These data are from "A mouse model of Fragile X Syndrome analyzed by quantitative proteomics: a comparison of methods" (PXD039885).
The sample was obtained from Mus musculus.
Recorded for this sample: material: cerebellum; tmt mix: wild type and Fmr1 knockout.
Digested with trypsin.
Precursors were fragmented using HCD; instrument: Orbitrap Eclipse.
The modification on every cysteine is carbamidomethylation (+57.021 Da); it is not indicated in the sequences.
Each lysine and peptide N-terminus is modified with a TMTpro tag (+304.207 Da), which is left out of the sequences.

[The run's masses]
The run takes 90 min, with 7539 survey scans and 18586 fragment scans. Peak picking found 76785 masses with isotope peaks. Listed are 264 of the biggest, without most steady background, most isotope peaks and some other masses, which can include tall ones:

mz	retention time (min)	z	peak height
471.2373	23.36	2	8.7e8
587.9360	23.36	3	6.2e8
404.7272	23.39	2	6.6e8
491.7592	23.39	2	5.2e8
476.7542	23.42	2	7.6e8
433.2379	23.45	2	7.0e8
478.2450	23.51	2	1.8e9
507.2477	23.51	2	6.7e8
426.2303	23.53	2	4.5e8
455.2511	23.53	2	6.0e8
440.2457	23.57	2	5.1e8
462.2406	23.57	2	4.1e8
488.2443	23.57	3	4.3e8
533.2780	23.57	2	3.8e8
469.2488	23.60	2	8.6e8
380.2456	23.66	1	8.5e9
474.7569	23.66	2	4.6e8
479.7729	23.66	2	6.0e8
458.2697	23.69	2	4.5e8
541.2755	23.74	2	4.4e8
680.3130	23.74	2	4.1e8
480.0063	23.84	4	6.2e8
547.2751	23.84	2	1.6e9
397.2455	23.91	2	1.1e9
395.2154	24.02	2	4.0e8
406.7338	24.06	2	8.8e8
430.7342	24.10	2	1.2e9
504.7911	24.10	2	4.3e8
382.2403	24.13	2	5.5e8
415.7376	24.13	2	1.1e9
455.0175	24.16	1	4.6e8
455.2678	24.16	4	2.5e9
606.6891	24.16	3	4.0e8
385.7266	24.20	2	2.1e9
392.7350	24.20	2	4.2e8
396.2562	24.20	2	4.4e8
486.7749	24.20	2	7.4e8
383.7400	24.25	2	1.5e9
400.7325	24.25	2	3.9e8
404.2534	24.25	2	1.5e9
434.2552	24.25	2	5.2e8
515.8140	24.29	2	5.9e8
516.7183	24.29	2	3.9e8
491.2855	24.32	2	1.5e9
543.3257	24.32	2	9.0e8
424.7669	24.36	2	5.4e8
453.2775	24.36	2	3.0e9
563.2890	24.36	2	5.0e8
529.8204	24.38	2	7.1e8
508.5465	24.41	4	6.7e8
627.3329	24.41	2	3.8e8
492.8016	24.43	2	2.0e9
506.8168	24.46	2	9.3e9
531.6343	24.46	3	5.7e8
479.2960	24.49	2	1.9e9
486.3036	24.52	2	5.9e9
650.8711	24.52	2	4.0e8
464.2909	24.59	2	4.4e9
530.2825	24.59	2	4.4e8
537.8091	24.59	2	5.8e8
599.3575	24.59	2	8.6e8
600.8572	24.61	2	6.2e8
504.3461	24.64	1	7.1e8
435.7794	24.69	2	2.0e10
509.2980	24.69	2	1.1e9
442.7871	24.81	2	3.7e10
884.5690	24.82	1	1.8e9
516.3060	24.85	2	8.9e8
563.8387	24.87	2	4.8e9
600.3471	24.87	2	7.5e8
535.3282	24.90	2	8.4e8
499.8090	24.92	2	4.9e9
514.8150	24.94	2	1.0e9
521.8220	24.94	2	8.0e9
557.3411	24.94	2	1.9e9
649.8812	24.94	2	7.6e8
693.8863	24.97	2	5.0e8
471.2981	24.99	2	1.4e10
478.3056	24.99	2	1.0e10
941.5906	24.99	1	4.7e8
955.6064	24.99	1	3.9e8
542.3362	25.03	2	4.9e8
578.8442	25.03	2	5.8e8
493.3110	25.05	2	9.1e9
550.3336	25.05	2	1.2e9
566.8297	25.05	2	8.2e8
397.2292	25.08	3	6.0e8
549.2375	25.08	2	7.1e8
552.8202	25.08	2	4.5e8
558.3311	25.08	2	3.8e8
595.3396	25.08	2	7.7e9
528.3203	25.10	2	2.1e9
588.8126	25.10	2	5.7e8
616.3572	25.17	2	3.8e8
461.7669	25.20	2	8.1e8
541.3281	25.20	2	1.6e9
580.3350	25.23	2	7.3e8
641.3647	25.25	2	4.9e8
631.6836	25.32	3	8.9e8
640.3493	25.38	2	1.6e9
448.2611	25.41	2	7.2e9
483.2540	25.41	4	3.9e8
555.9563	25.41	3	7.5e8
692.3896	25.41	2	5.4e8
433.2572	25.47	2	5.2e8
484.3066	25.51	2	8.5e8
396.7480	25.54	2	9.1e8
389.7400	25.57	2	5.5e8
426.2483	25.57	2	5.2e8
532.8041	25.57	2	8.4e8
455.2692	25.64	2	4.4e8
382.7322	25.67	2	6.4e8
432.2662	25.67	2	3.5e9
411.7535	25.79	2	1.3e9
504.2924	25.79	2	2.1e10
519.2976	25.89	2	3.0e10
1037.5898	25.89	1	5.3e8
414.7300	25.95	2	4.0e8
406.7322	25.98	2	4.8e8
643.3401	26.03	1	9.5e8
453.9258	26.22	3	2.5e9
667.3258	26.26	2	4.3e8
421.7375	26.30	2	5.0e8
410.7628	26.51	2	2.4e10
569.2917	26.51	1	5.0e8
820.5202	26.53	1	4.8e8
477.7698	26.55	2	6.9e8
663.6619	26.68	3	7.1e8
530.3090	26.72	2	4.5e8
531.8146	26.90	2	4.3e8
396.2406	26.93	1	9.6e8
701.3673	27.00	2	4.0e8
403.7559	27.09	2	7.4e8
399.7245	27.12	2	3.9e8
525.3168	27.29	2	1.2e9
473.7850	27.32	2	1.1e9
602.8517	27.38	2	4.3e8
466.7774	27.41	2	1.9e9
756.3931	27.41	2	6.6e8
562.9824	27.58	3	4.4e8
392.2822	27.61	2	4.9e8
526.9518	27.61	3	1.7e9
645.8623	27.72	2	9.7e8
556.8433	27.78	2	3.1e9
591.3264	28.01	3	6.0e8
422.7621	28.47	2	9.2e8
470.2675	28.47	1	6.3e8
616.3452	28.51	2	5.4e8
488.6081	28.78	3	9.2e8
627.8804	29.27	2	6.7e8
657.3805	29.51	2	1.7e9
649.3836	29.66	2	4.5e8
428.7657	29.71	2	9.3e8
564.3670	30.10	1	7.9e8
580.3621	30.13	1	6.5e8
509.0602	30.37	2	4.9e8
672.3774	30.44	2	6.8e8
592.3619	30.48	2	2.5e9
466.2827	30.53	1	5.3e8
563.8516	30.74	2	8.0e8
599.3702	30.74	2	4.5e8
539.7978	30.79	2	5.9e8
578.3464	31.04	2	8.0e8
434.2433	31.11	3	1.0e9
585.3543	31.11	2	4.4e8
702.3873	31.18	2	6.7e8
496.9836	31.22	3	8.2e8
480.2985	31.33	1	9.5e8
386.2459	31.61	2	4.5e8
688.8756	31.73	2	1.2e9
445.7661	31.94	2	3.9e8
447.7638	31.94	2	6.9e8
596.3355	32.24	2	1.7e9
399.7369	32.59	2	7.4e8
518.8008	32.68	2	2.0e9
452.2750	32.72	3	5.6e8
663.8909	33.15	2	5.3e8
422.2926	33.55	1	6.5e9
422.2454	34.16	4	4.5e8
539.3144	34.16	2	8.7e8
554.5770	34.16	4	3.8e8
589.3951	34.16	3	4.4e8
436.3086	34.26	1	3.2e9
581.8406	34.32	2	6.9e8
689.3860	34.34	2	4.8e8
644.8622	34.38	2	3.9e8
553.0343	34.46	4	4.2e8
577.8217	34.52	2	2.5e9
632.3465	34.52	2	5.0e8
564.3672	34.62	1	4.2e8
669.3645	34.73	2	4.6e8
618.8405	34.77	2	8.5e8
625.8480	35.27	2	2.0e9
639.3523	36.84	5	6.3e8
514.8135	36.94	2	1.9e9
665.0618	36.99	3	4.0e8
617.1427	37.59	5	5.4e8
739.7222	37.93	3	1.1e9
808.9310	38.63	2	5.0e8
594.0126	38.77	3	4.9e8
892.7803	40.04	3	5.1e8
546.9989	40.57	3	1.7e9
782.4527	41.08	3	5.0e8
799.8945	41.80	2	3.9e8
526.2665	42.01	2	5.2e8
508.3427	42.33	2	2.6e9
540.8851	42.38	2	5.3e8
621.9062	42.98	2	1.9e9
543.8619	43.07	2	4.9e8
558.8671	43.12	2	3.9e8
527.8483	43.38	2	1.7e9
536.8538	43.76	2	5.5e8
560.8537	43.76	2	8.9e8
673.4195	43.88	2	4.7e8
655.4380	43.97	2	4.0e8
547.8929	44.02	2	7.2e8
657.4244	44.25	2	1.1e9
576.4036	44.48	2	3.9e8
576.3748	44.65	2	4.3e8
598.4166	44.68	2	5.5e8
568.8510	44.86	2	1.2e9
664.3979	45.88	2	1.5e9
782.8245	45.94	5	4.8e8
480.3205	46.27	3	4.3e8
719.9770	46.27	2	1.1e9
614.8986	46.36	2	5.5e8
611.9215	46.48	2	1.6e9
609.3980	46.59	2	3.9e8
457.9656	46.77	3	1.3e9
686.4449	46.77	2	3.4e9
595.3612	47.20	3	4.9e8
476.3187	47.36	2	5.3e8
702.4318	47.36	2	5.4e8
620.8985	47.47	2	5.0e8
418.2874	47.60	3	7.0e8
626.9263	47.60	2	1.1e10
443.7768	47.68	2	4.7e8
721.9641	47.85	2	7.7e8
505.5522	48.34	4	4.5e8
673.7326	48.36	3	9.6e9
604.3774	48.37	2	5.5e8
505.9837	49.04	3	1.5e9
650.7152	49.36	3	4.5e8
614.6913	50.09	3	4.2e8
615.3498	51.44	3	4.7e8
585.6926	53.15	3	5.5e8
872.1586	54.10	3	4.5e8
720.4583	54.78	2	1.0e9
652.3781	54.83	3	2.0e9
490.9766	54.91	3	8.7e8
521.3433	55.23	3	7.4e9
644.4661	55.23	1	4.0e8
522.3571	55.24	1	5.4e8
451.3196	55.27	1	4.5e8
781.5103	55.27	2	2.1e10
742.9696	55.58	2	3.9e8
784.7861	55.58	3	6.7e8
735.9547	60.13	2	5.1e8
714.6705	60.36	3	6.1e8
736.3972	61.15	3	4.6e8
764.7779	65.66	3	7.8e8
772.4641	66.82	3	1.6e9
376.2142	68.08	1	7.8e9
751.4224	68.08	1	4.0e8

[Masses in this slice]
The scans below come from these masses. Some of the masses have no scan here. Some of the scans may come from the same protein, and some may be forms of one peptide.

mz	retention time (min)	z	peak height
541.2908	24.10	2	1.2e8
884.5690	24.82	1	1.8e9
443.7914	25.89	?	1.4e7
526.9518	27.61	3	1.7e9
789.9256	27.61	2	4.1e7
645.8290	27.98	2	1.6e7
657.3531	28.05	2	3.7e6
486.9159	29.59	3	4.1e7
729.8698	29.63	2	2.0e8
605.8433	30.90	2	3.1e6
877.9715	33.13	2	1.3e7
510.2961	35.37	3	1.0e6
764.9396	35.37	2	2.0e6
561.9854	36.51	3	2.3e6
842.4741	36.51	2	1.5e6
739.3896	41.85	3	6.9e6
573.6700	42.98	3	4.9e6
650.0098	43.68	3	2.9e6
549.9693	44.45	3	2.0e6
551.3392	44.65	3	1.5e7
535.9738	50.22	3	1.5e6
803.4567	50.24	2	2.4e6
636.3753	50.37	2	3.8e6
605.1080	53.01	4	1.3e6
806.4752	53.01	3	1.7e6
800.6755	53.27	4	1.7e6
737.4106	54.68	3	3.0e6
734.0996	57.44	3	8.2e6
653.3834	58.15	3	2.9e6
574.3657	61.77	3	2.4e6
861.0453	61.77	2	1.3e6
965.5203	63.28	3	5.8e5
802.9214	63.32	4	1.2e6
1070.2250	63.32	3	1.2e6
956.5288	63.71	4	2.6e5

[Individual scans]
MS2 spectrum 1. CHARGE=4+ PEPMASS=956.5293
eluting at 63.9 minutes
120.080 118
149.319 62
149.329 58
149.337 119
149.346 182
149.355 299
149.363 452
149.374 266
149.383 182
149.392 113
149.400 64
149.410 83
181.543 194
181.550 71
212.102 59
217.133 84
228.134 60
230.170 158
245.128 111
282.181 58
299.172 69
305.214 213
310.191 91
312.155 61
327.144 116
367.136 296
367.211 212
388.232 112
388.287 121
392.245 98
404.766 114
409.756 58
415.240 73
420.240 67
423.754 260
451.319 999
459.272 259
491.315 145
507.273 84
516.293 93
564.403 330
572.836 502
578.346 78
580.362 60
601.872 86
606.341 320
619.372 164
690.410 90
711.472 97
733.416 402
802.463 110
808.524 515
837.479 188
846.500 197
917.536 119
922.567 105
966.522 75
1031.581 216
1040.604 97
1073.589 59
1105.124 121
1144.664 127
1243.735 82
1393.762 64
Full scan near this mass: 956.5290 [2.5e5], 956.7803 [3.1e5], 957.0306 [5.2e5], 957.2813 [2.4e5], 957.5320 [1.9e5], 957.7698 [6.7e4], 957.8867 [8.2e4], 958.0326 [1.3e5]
Proposed sequence: SVQNLANLVEFGAKEPYM[Oxidation]EGVNPFIK (confidence 0.99)
From: Ras GTPase-activating protein 1 (Rasa1, E9PYG6)
Explained peaks: y1 451.319, y4 808.524, b4 733.416, y2 564.403, b7 1031.581, whole tag 305.214, b5 846.500, b3 619.372, b2 491.315, b8 1144.664, b15++ 1105.124, b6 917.536, imm F 120.080, y4++ 404.766, y5 922.567, b1 392.245, b14++ 1040.604, y3 711.472, int. GAKE 690.410, b9 1243.735, int. NLA 299.172

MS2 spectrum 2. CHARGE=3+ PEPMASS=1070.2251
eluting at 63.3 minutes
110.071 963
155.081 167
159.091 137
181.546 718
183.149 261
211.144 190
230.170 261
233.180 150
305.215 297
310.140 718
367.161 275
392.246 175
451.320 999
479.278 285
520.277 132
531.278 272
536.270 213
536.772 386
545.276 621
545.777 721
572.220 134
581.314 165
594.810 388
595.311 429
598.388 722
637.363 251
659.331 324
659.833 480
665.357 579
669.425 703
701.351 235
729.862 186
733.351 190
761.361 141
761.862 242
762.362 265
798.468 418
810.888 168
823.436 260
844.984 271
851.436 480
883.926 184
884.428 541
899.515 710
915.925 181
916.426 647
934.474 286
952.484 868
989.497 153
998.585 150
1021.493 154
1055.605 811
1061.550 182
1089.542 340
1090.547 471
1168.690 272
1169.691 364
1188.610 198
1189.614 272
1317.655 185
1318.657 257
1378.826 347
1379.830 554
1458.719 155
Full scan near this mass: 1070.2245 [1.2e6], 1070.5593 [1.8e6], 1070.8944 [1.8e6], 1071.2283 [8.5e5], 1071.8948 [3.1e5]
Proposed sequence: SSWWTHVEM[Oxidation]GPPDPILGVTEAFK (confidence 0.99)
From: Aspartate aminotransferase, mitochondrial (Got2, P05202)
Explained peaks: y1 451.320, imm H 110.071, b5 952.484, y7 1055.605, y2 598.388, b6++ isotope 545.777, int. PPD 310.140, y5 899.515, y3 669.425, b6++ 545.276, b3 665.357, y10 isotope 1379.830, b8++ isotope 659.833, b4 851.436, b7++ isotope 595.311, y4 798.468, b7++ 594.810, y8 isotope 1169.691, y10 1378.826, b6 1089.542, b8++ 659.331, whole tag 305.215, b5-H2O 934.474, b2 479.278, int. GPPD 367.161, b7 isotope 1189.614, y8 1168.690, b10++ 2nd isotope 762.362, int. PI-CO 183.149, a4 823.436, b8 isotope 1318.657, a3 637.363, b10++ isotope 761.862, b6-H2O++ 536.270, b7 1188.610, int. PI 211.144, b8 1317.655, a6 1061.550, b13++ 915.925, b1 392.246, int. GP 155.081, y6 998.585, b10++ 761.361, imm W 159.091, int. PPDPI 520.277

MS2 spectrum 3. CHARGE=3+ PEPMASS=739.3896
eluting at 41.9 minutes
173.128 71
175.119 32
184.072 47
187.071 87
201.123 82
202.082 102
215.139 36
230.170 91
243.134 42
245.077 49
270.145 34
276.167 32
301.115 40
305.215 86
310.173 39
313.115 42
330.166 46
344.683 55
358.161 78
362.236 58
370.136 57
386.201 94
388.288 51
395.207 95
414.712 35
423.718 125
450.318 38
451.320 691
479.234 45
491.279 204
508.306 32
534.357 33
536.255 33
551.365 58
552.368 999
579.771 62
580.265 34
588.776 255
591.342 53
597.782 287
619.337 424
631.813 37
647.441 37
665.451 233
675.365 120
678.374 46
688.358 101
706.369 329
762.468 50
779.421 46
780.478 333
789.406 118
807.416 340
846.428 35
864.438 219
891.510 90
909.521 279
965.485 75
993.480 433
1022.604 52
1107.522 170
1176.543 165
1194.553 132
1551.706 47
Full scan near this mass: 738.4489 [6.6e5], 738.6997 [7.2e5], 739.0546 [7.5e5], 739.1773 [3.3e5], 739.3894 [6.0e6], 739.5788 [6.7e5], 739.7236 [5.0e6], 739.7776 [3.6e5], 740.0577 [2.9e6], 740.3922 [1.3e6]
Proposed sequence: GEQSTGENSLEDLTK (confidence 0.99)
From: Arf-GAP with SH3 domain, ANK repeat and PH domain-containing protein 1 (Asap1, Q9QWY8)
Explained peaks: y2 552.368, y1 451.320, b7 993.480, b3 619.337, b5 807.416, y4 780.478, b4 706.369, y5 909.521, y3 665.451, b6 864.438, b2 491.279, b8 1107.522, b9-H2O 1176.543, b9 1194.553, b5-H2O 789.406, int. NS 202.082, b4-H2O 688.358, y5-H2O 891.510, int. GE 187.071, whole tag 305.215, int. SL 201.123, int. LED 358.161, a7 965.485, int. SL-CO 173.128, b1 362.236, a3 591.342, y6 1022.604, y4-H2O 762.468, int. ED 245.077, int. NS-H2O 184.072, b12 1551.706, a4 678.374, a5 779.421, int. SLE 330.166, int. LE 243.134, int. GEN 301.115, y3-H2O 647.441, int. LT 215.139, b6-H2O 846.428, y2-H2O 534.357

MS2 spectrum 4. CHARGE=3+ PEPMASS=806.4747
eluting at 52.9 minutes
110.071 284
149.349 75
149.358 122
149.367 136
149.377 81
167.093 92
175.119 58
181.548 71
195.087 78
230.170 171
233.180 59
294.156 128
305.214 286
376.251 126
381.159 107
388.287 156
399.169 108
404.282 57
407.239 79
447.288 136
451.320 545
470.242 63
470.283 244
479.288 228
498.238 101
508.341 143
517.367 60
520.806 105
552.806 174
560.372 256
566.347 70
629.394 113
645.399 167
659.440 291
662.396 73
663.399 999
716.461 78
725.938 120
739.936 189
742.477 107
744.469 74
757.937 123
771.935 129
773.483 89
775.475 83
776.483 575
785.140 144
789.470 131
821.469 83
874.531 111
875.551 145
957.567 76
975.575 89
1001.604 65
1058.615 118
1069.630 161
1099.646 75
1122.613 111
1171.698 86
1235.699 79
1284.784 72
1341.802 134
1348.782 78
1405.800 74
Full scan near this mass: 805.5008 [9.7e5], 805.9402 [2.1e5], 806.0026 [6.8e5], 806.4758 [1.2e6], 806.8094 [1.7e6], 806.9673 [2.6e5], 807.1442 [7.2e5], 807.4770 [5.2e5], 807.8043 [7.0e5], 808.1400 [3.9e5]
Proposed sequence: AALVGGTTM[Oxidation]IIGHVLPDK (confidence 0.99)
From: Dihydropyrimidinase-related protein 5 (Dpysl5, Q9EQF6)
Explained peaks: y3 663.399, y4 776.483, y1 451.320, b4 659.440, whole tag 305.214, imm H 110.071, b3 560.372, y7 1069.630, y5 875.551, parent-CH4SO+++ 785.140, b2 447.288, b12-CH4SO 1341.802, b13++ 771.935, int. GHV 294.156, b1 376.251, b9-CH4SO 1058.615, b9 1122.613, b7 874.531, int. GH-CO 167.093, b8 975.575, b6 773.483, b10-CH4SO 1171.698, b14++ 821.469, int. IGHV 407.239, b10 1235.699, int. GH 195.087, b11 1348.782, b5 716.461, b8-H2O 957.567, b12 1405.800, b11-CH4SO 1284.784, y2 566.347

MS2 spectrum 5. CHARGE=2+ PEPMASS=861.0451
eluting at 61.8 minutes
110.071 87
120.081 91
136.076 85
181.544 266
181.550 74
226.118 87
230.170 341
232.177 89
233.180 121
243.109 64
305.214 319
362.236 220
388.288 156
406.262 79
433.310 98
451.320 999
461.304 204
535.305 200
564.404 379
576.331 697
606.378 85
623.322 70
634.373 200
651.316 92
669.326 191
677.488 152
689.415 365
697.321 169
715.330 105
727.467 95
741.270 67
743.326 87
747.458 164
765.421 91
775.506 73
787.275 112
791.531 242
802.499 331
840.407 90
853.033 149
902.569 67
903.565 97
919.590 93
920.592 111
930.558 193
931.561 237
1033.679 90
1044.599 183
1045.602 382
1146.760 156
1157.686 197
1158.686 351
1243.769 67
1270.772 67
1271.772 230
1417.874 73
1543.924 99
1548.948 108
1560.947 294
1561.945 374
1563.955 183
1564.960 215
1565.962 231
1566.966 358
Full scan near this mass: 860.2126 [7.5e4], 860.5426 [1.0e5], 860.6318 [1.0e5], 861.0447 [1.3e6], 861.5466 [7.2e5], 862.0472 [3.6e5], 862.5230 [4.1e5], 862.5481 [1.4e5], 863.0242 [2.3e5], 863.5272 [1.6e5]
Proposed sequence: GVDLLQNLIK (confidence 0.99)
From: Arf-GAP with SH3 domain, ANK repeat and PH domain-containing protein 1 (Asap1, Q9QWY8) (or a close relative)
Explained peaks: y1 451.320, b3 576.331, y2 564.404, b4 689.415, b5 802.499, whole tag 305.214, y4 791.531, b1 362.236, b2 461.304, b8 1157.686, b6 930.558, b7 1044.599, y3 677.488, a2 433.310, y5 919.590, y8-NH3 1243.769, b9 1270.772, y5-NH3 902.569

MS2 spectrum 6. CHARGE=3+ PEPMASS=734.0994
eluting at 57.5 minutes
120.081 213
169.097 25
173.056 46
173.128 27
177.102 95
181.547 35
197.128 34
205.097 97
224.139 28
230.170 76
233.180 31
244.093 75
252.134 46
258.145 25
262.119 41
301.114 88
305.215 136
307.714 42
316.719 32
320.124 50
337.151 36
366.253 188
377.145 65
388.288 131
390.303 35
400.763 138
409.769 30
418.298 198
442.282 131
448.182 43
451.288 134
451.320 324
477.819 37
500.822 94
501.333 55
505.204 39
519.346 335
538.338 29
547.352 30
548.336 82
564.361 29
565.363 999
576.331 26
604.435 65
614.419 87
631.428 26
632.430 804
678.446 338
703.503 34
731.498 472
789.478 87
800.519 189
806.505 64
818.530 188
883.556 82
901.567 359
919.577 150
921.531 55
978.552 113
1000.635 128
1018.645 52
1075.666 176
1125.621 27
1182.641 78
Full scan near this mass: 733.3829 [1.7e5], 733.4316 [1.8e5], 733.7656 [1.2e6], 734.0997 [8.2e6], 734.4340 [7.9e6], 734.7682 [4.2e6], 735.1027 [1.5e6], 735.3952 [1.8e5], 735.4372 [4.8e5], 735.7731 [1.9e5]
Proposed sequence: LTIVSTVGFGDQINK (confidence 0.99)
From: Septin-6 (Septin6, Q9R1T4)
Explained peaks: y2 565.363, b3 632.430, b4 731.498, b6-H2O 901.567, y3 678.446, b2 519.346, y1 451.320, imm F 120.081, b1 418.298, b5-H2O 800.519, b5 818.530, b8 1075.666, b6 919.577, whole tag 305.215, b7-H2O 1000.635, y6 978.552, int. GF 205.097, int. GF-CO 177.102, int. GDQ 301.114, b3-H2O 614.419, y4-NH3 789.478, y2-NH3 548.336, y8 1182.641, int. DQ 244.093, int. GFGD 377.145, a3 604.435, y4 806.505, y5 921.531, b2-H2O 501.333, b7 1018.645, int. FGD 320.124, int. GD 173.056, int. FGDQ 448.182, int. GFG 262.119, a1 390.303, a4 703.503, y2-H2O 547.352, y7 1125.621, int. TVG 258.145

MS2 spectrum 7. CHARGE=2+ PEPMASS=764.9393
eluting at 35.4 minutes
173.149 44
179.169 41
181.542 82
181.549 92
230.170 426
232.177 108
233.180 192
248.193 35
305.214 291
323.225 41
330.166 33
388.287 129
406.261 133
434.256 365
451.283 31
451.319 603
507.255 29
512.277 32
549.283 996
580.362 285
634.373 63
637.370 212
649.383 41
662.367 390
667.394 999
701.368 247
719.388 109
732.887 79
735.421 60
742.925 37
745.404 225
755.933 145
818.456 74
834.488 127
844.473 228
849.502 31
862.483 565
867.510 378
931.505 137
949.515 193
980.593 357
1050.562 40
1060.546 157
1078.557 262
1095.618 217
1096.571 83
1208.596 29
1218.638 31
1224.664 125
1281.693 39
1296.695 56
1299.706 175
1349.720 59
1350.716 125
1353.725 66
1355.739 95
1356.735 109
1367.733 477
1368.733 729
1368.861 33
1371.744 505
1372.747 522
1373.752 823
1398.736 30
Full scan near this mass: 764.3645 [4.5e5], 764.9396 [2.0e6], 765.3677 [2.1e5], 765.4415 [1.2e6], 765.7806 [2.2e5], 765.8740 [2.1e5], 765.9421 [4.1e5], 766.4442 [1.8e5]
Proposed sequence: EDLTVSEK (confidence 0.99)
From: GRAM domain-containing protein 4 (Gramd4, Q8CB44)
Explained peaks: y3 667.394, b2 549.283, y1 451.319, b5 862.483, b3 662.367, y5 867.510, b1 434.256, y6 980.593, whole tag 305.214, y2 580.362, b7 1078.557, b5-H2O 844.473, b4-H2O 745.404, y7 1095.618, b6 949.515, b7-H2O 1060.546, parent-H2O++ 755.933, b6-H2O 931.505, a1 406.261, a5 834.488, a3 634.373, y3-H2O 649.383, a7 1050.562, int. DLT 330.166, y5-H2O 849.502

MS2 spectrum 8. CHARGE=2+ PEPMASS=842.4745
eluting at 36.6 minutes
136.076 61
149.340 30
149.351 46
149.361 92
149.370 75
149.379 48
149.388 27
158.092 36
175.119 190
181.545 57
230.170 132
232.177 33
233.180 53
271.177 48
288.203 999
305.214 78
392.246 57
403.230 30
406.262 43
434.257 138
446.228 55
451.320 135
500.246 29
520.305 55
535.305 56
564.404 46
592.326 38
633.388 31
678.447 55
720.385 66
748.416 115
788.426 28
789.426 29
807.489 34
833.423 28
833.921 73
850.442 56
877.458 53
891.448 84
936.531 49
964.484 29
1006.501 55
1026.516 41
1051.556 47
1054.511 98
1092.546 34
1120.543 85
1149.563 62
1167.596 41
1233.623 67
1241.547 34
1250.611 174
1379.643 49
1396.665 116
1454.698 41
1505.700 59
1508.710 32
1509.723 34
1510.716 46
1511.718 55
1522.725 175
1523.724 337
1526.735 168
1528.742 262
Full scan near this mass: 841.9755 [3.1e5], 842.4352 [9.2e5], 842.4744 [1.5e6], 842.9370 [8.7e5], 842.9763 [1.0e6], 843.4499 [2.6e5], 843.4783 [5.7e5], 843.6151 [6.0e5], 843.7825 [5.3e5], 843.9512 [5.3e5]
Proposed sequence: SQLDEENLK (confidence 0.99)
From: Serine/threonine-protein kinase SIK3 (Sik3, Q6P4S6)
Explained peaks: y1 451.320, b4 748.416, b7 1120.543, whole tag 305.214, b8 1233.623, b1 392.246, b6 1006.501, y3 678.447, b2 520.305, b5 877.458, y5 936.531, y6 1051.556, y2 564.404, a7 1092.546, y4 807.489, b3 633.388

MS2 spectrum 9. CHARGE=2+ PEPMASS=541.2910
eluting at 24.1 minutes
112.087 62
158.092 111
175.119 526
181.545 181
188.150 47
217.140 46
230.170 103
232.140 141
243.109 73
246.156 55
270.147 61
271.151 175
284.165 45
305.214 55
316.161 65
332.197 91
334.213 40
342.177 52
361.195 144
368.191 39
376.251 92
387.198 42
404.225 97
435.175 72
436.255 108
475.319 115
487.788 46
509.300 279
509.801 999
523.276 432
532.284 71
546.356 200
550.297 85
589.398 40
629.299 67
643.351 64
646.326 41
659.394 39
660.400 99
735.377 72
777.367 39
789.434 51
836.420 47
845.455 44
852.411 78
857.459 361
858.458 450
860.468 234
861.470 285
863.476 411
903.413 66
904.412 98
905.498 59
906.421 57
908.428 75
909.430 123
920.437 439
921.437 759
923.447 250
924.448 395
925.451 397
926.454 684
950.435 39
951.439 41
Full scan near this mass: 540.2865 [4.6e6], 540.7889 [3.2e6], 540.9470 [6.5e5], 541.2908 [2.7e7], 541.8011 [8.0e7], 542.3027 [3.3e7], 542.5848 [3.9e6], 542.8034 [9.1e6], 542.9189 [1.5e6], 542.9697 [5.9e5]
Proposed sequence: MNQGTAR (confidence 0.90)
From: Matrin-3 (Matr3, Q8K310)
Explained peaks: y1 175.119, y1-NH3 158.092, b1 436.255, y4 404.225, b2 550.297, b4 735.377, y5 532.284, y6-NH3 629.299, imm R-NH3 112.087, y2 246.156, whole tag 305.214, b5 836.420, y4-NH3 387.198, y6 646.326

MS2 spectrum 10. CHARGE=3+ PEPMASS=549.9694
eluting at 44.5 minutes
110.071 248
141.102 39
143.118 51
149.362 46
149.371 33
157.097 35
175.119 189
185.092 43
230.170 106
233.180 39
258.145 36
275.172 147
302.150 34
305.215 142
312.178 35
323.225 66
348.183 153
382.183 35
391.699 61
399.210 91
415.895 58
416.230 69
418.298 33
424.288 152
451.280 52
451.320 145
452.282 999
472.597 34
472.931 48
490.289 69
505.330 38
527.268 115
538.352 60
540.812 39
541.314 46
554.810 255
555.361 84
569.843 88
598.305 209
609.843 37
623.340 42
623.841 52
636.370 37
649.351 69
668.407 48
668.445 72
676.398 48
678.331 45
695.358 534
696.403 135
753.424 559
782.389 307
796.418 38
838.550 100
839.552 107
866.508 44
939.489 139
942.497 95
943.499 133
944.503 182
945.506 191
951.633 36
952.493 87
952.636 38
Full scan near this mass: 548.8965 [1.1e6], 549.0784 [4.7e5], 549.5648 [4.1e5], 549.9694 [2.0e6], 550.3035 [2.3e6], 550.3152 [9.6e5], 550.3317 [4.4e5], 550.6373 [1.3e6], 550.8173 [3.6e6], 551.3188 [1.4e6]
Proposed sequence: FPFGISPAQSHR (confidence 0.99)
From: AT-rich interactive domain-containing protein 1A (Arid1a, A2BH40)
Explained peaks: b1 452.282, b4 753.424, y6 695.358, y7 782.389, imm H 110.071, y5 598.305, y1 175.119, y6++ 348.183, a1 424.288, whole tag 305.215, b3 696.403, y4 527.268, y3 399.210, y9 952.493, y7++ 391.699, a3 668.407, y6-NH3 678.331, b5 866.508, int. SP 185.092, int. GIS 258.145, y3-NH3 382.183, y2 312.178, int. SP-CO 157.097, int. PFG 302.150

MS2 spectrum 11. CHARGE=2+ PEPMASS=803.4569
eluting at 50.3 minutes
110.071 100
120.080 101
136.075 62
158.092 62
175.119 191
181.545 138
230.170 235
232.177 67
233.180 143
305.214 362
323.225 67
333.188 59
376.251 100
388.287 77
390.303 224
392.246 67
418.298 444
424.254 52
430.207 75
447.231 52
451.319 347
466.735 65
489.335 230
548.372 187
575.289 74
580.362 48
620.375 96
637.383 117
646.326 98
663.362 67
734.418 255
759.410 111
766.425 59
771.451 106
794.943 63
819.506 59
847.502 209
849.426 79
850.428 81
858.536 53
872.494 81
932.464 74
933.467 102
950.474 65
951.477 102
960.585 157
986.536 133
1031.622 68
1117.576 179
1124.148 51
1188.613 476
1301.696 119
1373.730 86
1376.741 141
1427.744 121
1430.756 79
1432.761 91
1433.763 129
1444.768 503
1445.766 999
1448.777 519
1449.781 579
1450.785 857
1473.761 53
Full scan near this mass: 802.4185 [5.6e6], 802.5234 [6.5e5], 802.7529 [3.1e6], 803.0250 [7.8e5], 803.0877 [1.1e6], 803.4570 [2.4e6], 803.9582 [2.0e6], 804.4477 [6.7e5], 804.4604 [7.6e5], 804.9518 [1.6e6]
Proposed sequence: LAMNILAQNASR (confidence 0.99)
From: 1-phosphatidylinositol 4,5-bisphosphate phosphodiesterase beta-3 (Plcb3, P51432)
Explained peaks: y11 1188.613, b1 418.298, whole tag 305.214, b4 734.418, b2 489.335, a1 390.303, b5 847.502, y1 175.119, y10 1117.576, b6 960.585, y9 986.536, y7 759.410, y6 646.326, b3 620.375, y8 872.494, y4-NH3 430.207, y5 575.289, b7 1031.622, parent-NH3++ 794.943, y1-NH3 158.092, a5 819.506, y3 333.188, y4 447.231
Probably co-isolated: SVGDGETVEFDVVEGEK, charge 3, m/z 802.08; its peaks: y1 451.319, y2 580.362, y3 637.383, b4 663.362, y4 766.425, b6 849.426, b7 950.474

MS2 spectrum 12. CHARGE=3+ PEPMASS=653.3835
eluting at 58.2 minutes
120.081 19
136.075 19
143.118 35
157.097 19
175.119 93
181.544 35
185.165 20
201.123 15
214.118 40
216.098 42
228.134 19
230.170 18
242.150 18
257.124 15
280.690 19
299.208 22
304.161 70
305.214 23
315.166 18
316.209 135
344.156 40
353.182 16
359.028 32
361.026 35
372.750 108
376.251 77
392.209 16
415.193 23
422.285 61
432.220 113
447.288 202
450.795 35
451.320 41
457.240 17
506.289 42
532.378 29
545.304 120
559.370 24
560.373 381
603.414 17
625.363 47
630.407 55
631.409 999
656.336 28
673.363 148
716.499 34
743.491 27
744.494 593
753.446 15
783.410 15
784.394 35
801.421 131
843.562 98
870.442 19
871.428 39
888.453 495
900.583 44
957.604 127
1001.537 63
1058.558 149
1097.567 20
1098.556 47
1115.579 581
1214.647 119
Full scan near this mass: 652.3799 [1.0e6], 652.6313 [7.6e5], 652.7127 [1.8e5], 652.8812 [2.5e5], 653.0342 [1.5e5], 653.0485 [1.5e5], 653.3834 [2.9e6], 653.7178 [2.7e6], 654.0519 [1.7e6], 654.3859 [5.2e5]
Proposed sequence: AAIALVGGISQQLQER (confidence 0.99)
From: Tripartite motif-containing protein 3 (Trim3, Q9R1R2)
Explained peaks: b4 631.409, b5 744.494, y10 1115.579, y7 888.453, b3 560.373, b2 447.288, y9 1058.558, y5 673.363, y6 801.421, b8 957.604, y4 545.304, y11 1214.647, y3 432.220, b6 843.562, y1 175.119, b1 376.251, y2 304.161, y8 1001.537, y10-NH3 1098.556, b7 900.583, int. SQ 216.098, int. VGG 214.118, int. SQQ 344.156, y7-NH3 871.428, y6-NH3 784.394, a5 716.499, a3 532.378, y5-NH3 656.336, whole tag 305.214, y3-NH3 415.193, y10-H2O 1097.567, y7-H2O 870.442, int. VG 157.097, int. GGI 228.134, int. QL 242.150, int. GGIS 315.166, int. ISQQ 457.240, a4 603.414, y6-H2O++ 392.209, int. IS 201.123, int. QQ 257.124, y6-H2O 783.410

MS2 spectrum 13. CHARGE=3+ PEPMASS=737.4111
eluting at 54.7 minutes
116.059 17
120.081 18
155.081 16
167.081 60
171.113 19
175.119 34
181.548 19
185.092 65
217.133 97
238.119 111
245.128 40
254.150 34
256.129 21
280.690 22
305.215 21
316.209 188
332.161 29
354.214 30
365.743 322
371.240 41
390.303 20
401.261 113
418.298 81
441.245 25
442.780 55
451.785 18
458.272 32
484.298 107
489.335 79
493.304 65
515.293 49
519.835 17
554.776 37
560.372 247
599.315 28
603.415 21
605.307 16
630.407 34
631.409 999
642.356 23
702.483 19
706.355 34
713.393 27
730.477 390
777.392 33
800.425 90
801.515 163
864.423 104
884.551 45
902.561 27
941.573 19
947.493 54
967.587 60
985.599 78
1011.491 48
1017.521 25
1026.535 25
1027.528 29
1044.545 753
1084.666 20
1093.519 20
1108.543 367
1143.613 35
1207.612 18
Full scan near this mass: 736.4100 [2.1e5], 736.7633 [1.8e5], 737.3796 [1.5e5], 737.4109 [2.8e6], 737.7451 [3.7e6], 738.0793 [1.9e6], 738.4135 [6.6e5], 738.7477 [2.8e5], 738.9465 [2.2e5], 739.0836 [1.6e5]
Proposed sequence: LAAAVATTVPFSATM[Oxidation]SPVR (confidence 0.99)
From: Oxysterol-binding protein-related protein 6 (Osbpl6, Q8BXR9)
Explained peaks: b4 631.409, y10-CH4SO 1044.545, b5 730.477, y10 1108.543, b3 560.372, b6 801.515, y8 864.423, int. PF-CO 217.133, y8-CH4SO 800.425, b1 418.298, b2 489.335, b8-H2O 985.599, int. SP 185.092, int. SP-H2O 167.081, y9-CH4SO 947.493, y9 1011.491, b7-H2O 884.551, y3 371.240, int. PF 245.128, y10++ 554.776, y11-CH4SO 1143.613, y6 706.355, y1 175.119, y7 777.392, y4 458.272, y3-NH3 354.214, int. PFS 332.161, b7 902.561, y7-CH4SO 713.393, y4-NH3 441.245, y6-CH4SO 642.356, a4 603.415, whole tag 305.215, a1 390.303, b9-H2O 1084.666, a5 702.483, int. AV 171.113, y11 1207.612, imm F 120.081, y5 605.307

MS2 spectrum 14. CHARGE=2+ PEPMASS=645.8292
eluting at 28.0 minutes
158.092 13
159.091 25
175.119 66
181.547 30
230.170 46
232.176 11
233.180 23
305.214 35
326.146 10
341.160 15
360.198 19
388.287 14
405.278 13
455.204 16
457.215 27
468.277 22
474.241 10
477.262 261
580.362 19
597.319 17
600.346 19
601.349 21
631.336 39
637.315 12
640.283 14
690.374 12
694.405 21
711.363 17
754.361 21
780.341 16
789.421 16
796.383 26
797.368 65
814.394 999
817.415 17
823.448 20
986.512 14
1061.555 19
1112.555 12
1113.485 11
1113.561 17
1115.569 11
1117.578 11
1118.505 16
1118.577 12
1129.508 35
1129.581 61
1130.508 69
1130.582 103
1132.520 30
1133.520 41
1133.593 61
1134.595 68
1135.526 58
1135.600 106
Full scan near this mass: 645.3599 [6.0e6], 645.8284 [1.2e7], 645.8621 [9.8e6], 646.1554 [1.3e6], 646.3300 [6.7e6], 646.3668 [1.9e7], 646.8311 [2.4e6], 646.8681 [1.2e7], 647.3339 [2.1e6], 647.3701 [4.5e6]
Proposed sequence: GDPGWNGQR (confidence 0.99)
From: Calcium homeostasis endoplasmic reticulum protein (Cherp, Q8CGZ0)
Explained peaks: y7 814.394, b2 477.262, y1 175.119, y7-NH3 797.368, b4 631.336, whole tag 305.214, y4-NH3 457.215, imm W 159.091, y3 360.198, b5 817.415, int. PGWN 455.204, a5 789.421, int. PGW 341.160, int. PGWNGQ 640.283, y1-NH3 158.092, parent-NH3++ 637.315, y4 474.241

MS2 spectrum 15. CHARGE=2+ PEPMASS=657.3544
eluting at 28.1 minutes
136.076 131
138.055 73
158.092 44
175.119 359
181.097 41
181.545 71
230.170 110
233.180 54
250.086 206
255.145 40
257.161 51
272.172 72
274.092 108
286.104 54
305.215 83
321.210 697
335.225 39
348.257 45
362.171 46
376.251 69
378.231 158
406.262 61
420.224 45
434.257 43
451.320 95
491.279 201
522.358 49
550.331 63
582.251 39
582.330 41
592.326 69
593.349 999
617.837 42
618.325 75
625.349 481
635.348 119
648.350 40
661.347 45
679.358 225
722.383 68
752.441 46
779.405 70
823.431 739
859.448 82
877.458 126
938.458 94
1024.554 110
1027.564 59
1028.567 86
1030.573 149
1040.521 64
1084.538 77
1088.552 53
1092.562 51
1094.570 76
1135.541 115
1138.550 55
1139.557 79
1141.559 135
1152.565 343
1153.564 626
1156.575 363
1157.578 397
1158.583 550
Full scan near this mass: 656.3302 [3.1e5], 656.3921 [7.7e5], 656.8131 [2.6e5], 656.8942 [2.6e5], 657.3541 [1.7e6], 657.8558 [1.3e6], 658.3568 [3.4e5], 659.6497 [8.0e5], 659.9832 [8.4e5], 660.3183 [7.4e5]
Proposed sequence: ADTSPTYVR (confidence 0.99)
From: Zinc finger protein 219 (Znf219, Q6IQX8)
Explained peaks: y7 823.431, y1 175.119, b4 679.358, b2 491.279, imm Y 136.076, b6 877.458, y5 635.348, y8 938.458, whole tag 305.215, b6-H2O 859.448, y5-NH3 618.325, b3 592.326, b1 376.251, y6 722.383, b7 1040.521, y2-NH3 257.161, int. PTY 362.171, a1 348.257, y3-NH3 420.224, b4-H2O 661.347, y1-NH3 158.092, parent-H2O++ 648.350

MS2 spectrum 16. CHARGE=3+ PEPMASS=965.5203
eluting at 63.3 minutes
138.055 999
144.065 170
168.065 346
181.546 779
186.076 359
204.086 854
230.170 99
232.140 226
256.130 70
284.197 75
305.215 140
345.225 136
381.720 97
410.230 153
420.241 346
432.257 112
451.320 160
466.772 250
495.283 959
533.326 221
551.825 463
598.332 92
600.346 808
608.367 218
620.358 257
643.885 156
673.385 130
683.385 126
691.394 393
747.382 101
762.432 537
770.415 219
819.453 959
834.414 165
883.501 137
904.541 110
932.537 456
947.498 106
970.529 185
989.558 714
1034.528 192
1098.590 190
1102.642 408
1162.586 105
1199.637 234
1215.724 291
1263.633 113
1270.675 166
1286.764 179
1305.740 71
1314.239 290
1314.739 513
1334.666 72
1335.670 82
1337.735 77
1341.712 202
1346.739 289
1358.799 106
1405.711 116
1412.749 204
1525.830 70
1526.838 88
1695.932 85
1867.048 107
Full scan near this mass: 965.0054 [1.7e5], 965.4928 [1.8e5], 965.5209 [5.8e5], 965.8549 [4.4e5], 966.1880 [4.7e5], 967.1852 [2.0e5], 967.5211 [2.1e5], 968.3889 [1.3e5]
Proposed sequence: unassigned

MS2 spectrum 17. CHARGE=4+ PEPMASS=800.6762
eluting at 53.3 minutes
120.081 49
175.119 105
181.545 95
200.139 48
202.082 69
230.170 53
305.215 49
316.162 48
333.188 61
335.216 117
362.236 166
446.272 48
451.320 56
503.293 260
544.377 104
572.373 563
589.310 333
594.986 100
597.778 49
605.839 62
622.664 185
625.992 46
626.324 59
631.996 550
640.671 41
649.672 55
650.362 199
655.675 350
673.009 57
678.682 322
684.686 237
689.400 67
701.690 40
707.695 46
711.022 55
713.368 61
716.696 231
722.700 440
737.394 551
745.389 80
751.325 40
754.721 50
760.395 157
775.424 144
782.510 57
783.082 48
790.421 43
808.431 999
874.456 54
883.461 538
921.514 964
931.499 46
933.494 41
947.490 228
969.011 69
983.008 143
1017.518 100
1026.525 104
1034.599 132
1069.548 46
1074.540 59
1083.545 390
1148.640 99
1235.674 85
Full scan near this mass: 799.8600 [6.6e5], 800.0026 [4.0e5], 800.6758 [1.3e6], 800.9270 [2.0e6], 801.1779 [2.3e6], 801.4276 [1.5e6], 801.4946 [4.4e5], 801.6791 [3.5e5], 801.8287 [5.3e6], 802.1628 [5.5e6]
Proposed sequence: GPLPLSSQHRGDTDQASNILASFGLSAR (confidence 0.99)
From: Matrin-3 (Matr3, Q8K310)
Explained peaks: y8 808.431, y9 921.514, b3 572.373, y7 737.394, b15+++ 631.996, b14++ 883.461, b18+++ 722.700, b18++ 1083.545, b16+++ 655.675, b14+++ 589.310, y5 503.293, b17+++ 684.686, b15++ 947.490, y6 650.362, b1 362.236, b19+++ 760.395, b12++ 775.424, b16++ 983.008, y10 1034.599, y1 175.119, b17++ 1026.525, a3 544.377, b17-H2O++ 1017.518, y11 1148.640, y12 1235.674, int. SN 202.082, b10++ 689.400, y3 333.188, b18-H2O++ 1074.540, b5 782.510, b14-H2O++ 874.456, imm F 120.081, whole tag 305.215, y3-NH3 316.162, y4 446.272, y8-H2O 790.421

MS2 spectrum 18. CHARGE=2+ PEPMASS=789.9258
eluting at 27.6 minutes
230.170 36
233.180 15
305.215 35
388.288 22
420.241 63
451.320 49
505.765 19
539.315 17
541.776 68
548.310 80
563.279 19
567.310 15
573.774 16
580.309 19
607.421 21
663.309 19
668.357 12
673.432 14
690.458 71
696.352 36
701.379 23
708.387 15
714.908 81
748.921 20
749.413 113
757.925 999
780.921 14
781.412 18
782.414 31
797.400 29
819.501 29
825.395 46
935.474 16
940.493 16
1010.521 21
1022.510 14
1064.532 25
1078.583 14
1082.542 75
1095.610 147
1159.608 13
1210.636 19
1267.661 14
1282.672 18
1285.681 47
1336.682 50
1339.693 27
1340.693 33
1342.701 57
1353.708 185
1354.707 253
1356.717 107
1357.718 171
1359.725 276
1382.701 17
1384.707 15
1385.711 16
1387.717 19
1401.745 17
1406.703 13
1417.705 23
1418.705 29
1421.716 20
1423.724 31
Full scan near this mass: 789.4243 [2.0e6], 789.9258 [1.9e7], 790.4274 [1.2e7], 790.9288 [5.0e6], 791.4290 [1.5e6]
Proposed sequence: DFEEM[Oxidation]RK (confidence 0.90)
From: Cytochrome c oxidase subunit 6C (Cox6c, Q9CPQ1)
Explained peaks: parent-CH4SO++ 757.925, y6-CH4SO 1095.610, y6-CH4SO++ 548.310, y3-CH4SO 690.458, b1 420.241, y1 451.320, b4 825.395, b3 696.352, whole tag 305.215, y4-CH4SO 819.501, a4 797.400, b6-CH4SO 1064.532, y2 607.421, y6++ 580.309, parent-NH3++ 781.412, a2 539.315, b2 567.310, parent-H2O++ 780.921, y6 1159.608, a3 668.357

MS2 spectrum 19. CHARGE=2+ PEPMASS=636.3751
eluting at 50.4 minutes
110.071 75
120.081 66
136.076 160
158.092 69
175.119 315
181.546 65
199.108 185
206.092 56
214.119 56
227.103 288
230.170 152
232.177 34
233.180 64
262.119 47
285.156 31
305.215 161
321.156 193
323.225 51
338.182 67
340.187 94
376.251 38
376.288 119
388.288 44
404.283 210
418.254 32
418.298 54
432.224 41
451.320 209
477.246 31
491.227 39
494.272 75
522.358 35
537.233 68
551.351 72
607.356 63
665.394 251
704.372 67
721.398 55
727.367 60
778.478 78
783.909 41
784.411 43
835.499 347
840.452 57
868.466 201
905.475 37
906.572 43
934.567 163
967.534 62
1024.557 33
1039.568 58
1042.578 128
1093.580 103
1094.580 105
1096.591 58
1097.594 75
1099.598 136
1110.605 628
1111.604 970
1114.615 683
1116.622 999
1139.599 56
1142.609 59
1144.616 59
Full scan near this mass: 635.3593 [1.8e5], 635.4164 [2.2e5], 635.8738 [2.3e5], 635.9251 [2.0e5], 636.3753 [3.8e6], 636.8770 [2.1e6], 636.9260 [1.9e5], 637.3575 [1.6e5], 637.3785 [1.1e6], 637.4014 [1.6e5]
Proposed sequence: VFNLGVYR (confidence 0.99)
From: 6-phosphofructo-2-kinase/fructose-2,6-bisphosphatase 2 (Pfkfb2, P70265)
Explained peaks: b5 835.499, y1 175.119, b3 665.394, b1 404.283, y7 868.466, y2-NH3 321.156, b6 934.567, whole tag 305.215, imm Y 136.076, a1 376.288, b4 778.478, y4 494.272, b2 551.351, y1-NH3 158.092, y6-NH3 704.372, y2 338.182, imm F 120.081, y5 607.356, y6 721.398, a6 906.572, int. FNLG 432.224, int. NLG 285.156, y4-NH3 477.246

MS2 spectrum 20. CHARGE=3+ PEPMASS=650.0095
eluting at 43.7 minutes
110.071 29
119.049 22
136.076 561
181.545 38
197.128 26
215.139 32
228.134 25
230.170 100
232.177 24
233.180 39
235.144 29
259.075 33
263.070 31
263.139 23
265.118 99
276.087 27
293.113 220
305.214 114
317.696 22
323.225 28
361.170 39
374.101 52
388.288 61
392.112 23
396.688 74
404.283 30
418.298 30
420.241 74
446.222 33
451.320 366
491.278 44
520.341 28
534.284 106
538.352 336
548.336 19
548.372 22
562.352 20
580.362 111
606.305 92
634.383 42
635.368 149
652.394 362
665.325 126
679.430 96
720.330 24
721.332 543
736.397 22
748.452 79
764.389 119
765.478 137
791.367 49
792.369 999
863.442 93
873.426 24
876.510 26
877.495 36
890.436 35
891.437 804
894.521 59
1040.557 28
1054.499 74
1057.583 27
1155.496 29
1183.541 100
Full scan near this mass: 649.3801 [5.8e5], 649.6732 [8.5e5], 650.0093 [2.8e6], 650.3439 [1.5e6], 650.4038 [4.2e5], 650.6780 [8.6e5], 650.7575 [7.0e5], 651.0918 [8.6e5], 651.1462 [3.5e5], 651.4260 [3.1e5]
Proposed sequence: DADDAVYELNSK (confidence 0.99)
From: Serine/arginine-rich splicing factor 6 (Srsf6, Q3TWW8)
Explained peaks: b5 792.369, b6 891.437, imm Y 136.076, b4 721.332, y1 451.320, y3 652.394, y2 538.352, int. YE 293.113, y3-NH3 635.368, y4 765.478, whole tag 305.214, b8 1183.541, int. YE-CO 265.118, a6 863.442, b3 606.305, y4-NH3 748.452, b7 1054.499, b1 420.241, y5 894.521, b2 491.278, y3-H2O 634.383, y5-NH3 877.495, int. VY-CO 235.144, y2-H2O 520.341, y6-NH3 1040.557, y6 1057.583, y5-H2O 876.510, int. LN 228.134, b6-H2O 873.426, int. VY 263.139, y3-H2O++ 317.696

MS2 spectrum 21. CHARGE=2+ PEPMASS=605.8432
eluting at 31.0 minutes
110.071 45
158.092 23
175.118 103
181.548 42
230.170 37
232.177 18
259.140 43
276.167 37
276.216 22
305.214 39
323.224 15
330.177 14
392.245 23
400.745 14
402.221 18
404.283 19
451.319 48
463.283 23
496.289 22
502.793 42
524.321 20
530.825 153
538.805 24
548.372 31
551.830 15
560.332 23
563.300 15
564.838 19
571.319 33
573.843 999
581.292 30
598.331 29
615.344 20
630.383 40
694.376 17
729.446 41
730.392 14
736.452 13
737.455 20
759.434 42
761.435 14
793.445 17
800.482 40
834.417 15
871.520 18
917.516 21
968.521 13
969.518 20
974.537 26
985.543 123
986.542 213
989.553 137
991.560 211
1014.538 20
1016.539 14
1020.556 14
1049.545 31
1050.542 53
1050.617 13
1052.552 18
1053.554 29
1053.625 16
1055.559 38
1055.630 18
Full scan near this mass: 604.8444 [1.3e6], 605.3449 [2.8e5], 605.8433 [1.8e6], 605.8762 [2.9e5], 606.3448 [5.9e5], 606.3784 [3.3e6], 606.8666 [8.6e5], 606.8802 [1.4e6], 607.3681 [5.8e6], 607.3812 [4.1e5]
Proposed sequence: M[Oxidation]ELVAATR (confidence 0.90)
From: Protein tweety homolog 1 (Ttyh1, Q9D3A9)
Explained peaks: parent-CH4SO++ 573.843, y1 175.118, y2-NH3 259.140, y7 759.434, b4-CH4SO 729.446, b5-CH4SO 800.482, whole tag 305.214, y2 276.167, b2 581.292, y1-NH3 158.092, b6-CH4SO 871.520, b3 694.376, b4 793.445, y3-NH3 330.177

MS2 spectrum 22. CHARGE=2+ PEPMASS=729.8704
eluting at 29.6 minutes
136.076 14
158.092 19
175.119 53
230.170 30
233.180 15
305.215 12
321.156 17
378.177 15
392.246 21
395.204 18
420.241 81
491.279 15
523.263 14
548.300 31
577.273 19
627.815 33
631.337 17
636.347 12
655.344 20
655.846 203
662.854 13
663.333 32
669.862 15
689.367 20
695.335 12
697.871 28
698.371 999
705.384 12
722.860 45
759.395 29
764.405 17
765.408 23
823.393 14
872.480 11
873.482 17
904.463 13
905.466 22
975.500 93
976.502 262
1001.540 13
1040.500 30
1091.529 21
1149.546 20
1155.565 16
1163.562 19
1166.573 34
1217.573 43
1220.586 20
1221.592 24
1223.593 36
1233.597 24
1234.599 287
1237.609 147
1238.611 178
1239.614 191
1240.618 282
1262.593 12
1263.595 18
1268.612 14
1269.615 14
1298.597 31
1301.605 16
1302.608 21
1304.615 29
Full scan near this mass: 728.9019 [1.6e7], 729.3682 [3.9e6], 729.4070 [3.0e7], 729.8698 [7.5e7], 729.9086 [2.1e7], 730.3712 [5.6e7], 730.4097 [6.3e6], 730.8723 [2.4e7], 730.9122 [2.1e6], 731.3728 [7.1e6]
Proposed sequence: DAGM[Oxidation]QLQGYR (confidence 0.90)
From: Aspartate aminotransferase, mitochondrial (Got2, P05202)
Explained peaks: y9-CH4SO 975.500, b1 420.241, y1 175.119, b3 548.300, b5-CH4SO 759.395, parent-CH4SO++ 697.871, a1 392.246, y1-NH3 158.092, y3 395.204, b4-CH4SO 631.337, y2-NH3 321.156, y6 764.405, y3-NH3 378.177, b2 491.279, b5 823.393, imm Y 136.076, y4 523.263, y8-CH4SO 904.463, y5 636.347, whole tag 305.215, b4 695.335, b6-CH4SO 872.480

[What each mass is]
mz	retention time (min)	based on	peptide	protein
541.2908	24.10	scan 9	MNQGTAR	Matr3
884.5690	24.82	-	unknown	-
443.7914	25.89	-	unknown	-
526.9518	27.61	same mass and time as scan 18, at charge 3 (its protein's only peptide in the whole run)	DFEEM[Oxidation]RK	Cox6c (rests on one peptide)
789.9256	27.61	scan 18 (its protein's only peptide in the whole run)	DFEEM[Oxidation]RK	Cox6c (rests on one peptide)
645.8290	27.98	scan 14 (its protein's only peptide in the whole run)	GDPGWNGQR	Cherp (rests on one peptide)
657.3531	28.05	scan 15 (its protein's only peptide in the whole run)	ADTSPTYVR	Znf219 (rests on one peptide)
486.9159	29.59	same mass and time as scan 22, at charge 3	DAGM[Oxidation]QLQGYR	Got2
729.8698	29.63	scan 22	DAGM[Oxidation]QLQGYR	Got2
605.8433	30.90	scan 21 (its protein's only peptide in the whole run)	M[Oxidation]ELVAATR	Ttyh1 (rests on one peptide)
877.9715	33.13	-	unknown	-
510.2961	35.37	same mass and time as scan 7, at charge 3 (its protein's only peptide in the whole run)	EDLTVSEK	Gramd4 (rests on one peptide)
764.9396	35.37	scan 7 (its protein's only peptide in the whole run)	EDLTVSEK	Gramd4 (rests on one peptide)
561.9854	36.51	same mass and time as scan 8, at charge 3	SQLDEENLK	Sik3
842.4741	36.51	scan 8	SQLDEENLK	Sik3
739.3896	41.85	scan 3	GEQSTGENSLEDLTK	Asap1
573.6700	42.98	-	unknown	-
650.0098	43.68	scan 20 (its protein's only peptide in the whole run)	DADDAVYELNSK	Srsf6 (rests on one peptide)
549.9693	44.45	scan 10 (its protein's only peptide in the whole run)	FPFGISPAQSHR	Arid1a (rests on one peptide)
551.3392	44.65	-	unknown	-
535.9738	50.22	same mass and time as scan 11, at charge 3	LAMNILAQNASR	Plcb3
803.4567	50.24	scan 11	LAMNILAQNASR	Plcb3
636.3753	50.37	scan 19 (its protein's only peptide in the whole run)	VFNLGVYR	Pfkfb2 (rests on one peptide)
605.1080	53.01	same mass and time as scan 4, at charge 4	AALVGGTTM[Oxidation]IIGHVLPDK	Dpysl5
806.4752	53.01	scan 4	AALVGGTTM[Oxidation]IIGHVLPDK	Dpysl5
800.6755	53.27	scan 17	GPLPLSSQHRGDTDQASNILASFGLSAR	Matr3
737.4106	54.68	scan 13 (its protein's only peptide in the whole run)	LAAAVATTVPFSATM[Oxidation]SPVR	Osbpl6 (rests on one peptide)
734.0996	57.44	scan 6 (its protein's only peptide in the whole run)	LTIVSTVGFGDQINK	Septin6 (rests on one peptide)
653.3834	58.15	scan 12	AAIALVGGISQQLQER	Trim3
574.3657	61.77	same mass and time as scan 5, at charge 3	GVDLLQNLIK	Asap1 (or a close relative)
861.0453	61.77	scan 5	GVDLLQNLIK	Asap1 (or a close relative)
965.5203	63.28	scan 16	unknown	-
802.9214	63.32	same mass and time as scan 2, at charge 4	SSWWTHVEM[Oxidation]GPPDPILGVTEAFK	Got2
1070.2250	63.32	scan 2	SSWWTHVEM[Oxidation]GPPDPILGVTEAFK	Got2
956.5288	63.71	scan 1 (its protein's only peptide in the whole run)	SVQNLANLVEFGAKEPYM[Oxidation]EGVNPFIK	Rasa1 (rests on one peptide)

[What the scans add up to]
- Scans 2 and 22: 2 peptides of Aspartate aminotransferase, mitochondrial (Got2, P05202). These scans cover residues 30-52 and 171-180 of its 430 residues.
- Scans 3 and 5: 2 peptides of Arf-GAP with SH3 domain, ANK repeat and PH domain-containing protein 1 (Asap1, Q9QWY8). These scans cover residues 233-242 and 440-454 of its 1147 residues. 1 of the peptides could also come from a close relative.
- Scans 9 and 17: 2 peptides of Matrin-3 (Matr3, Q8K310). These scans cover residues 45-51 and 93-120 of its 846 residues.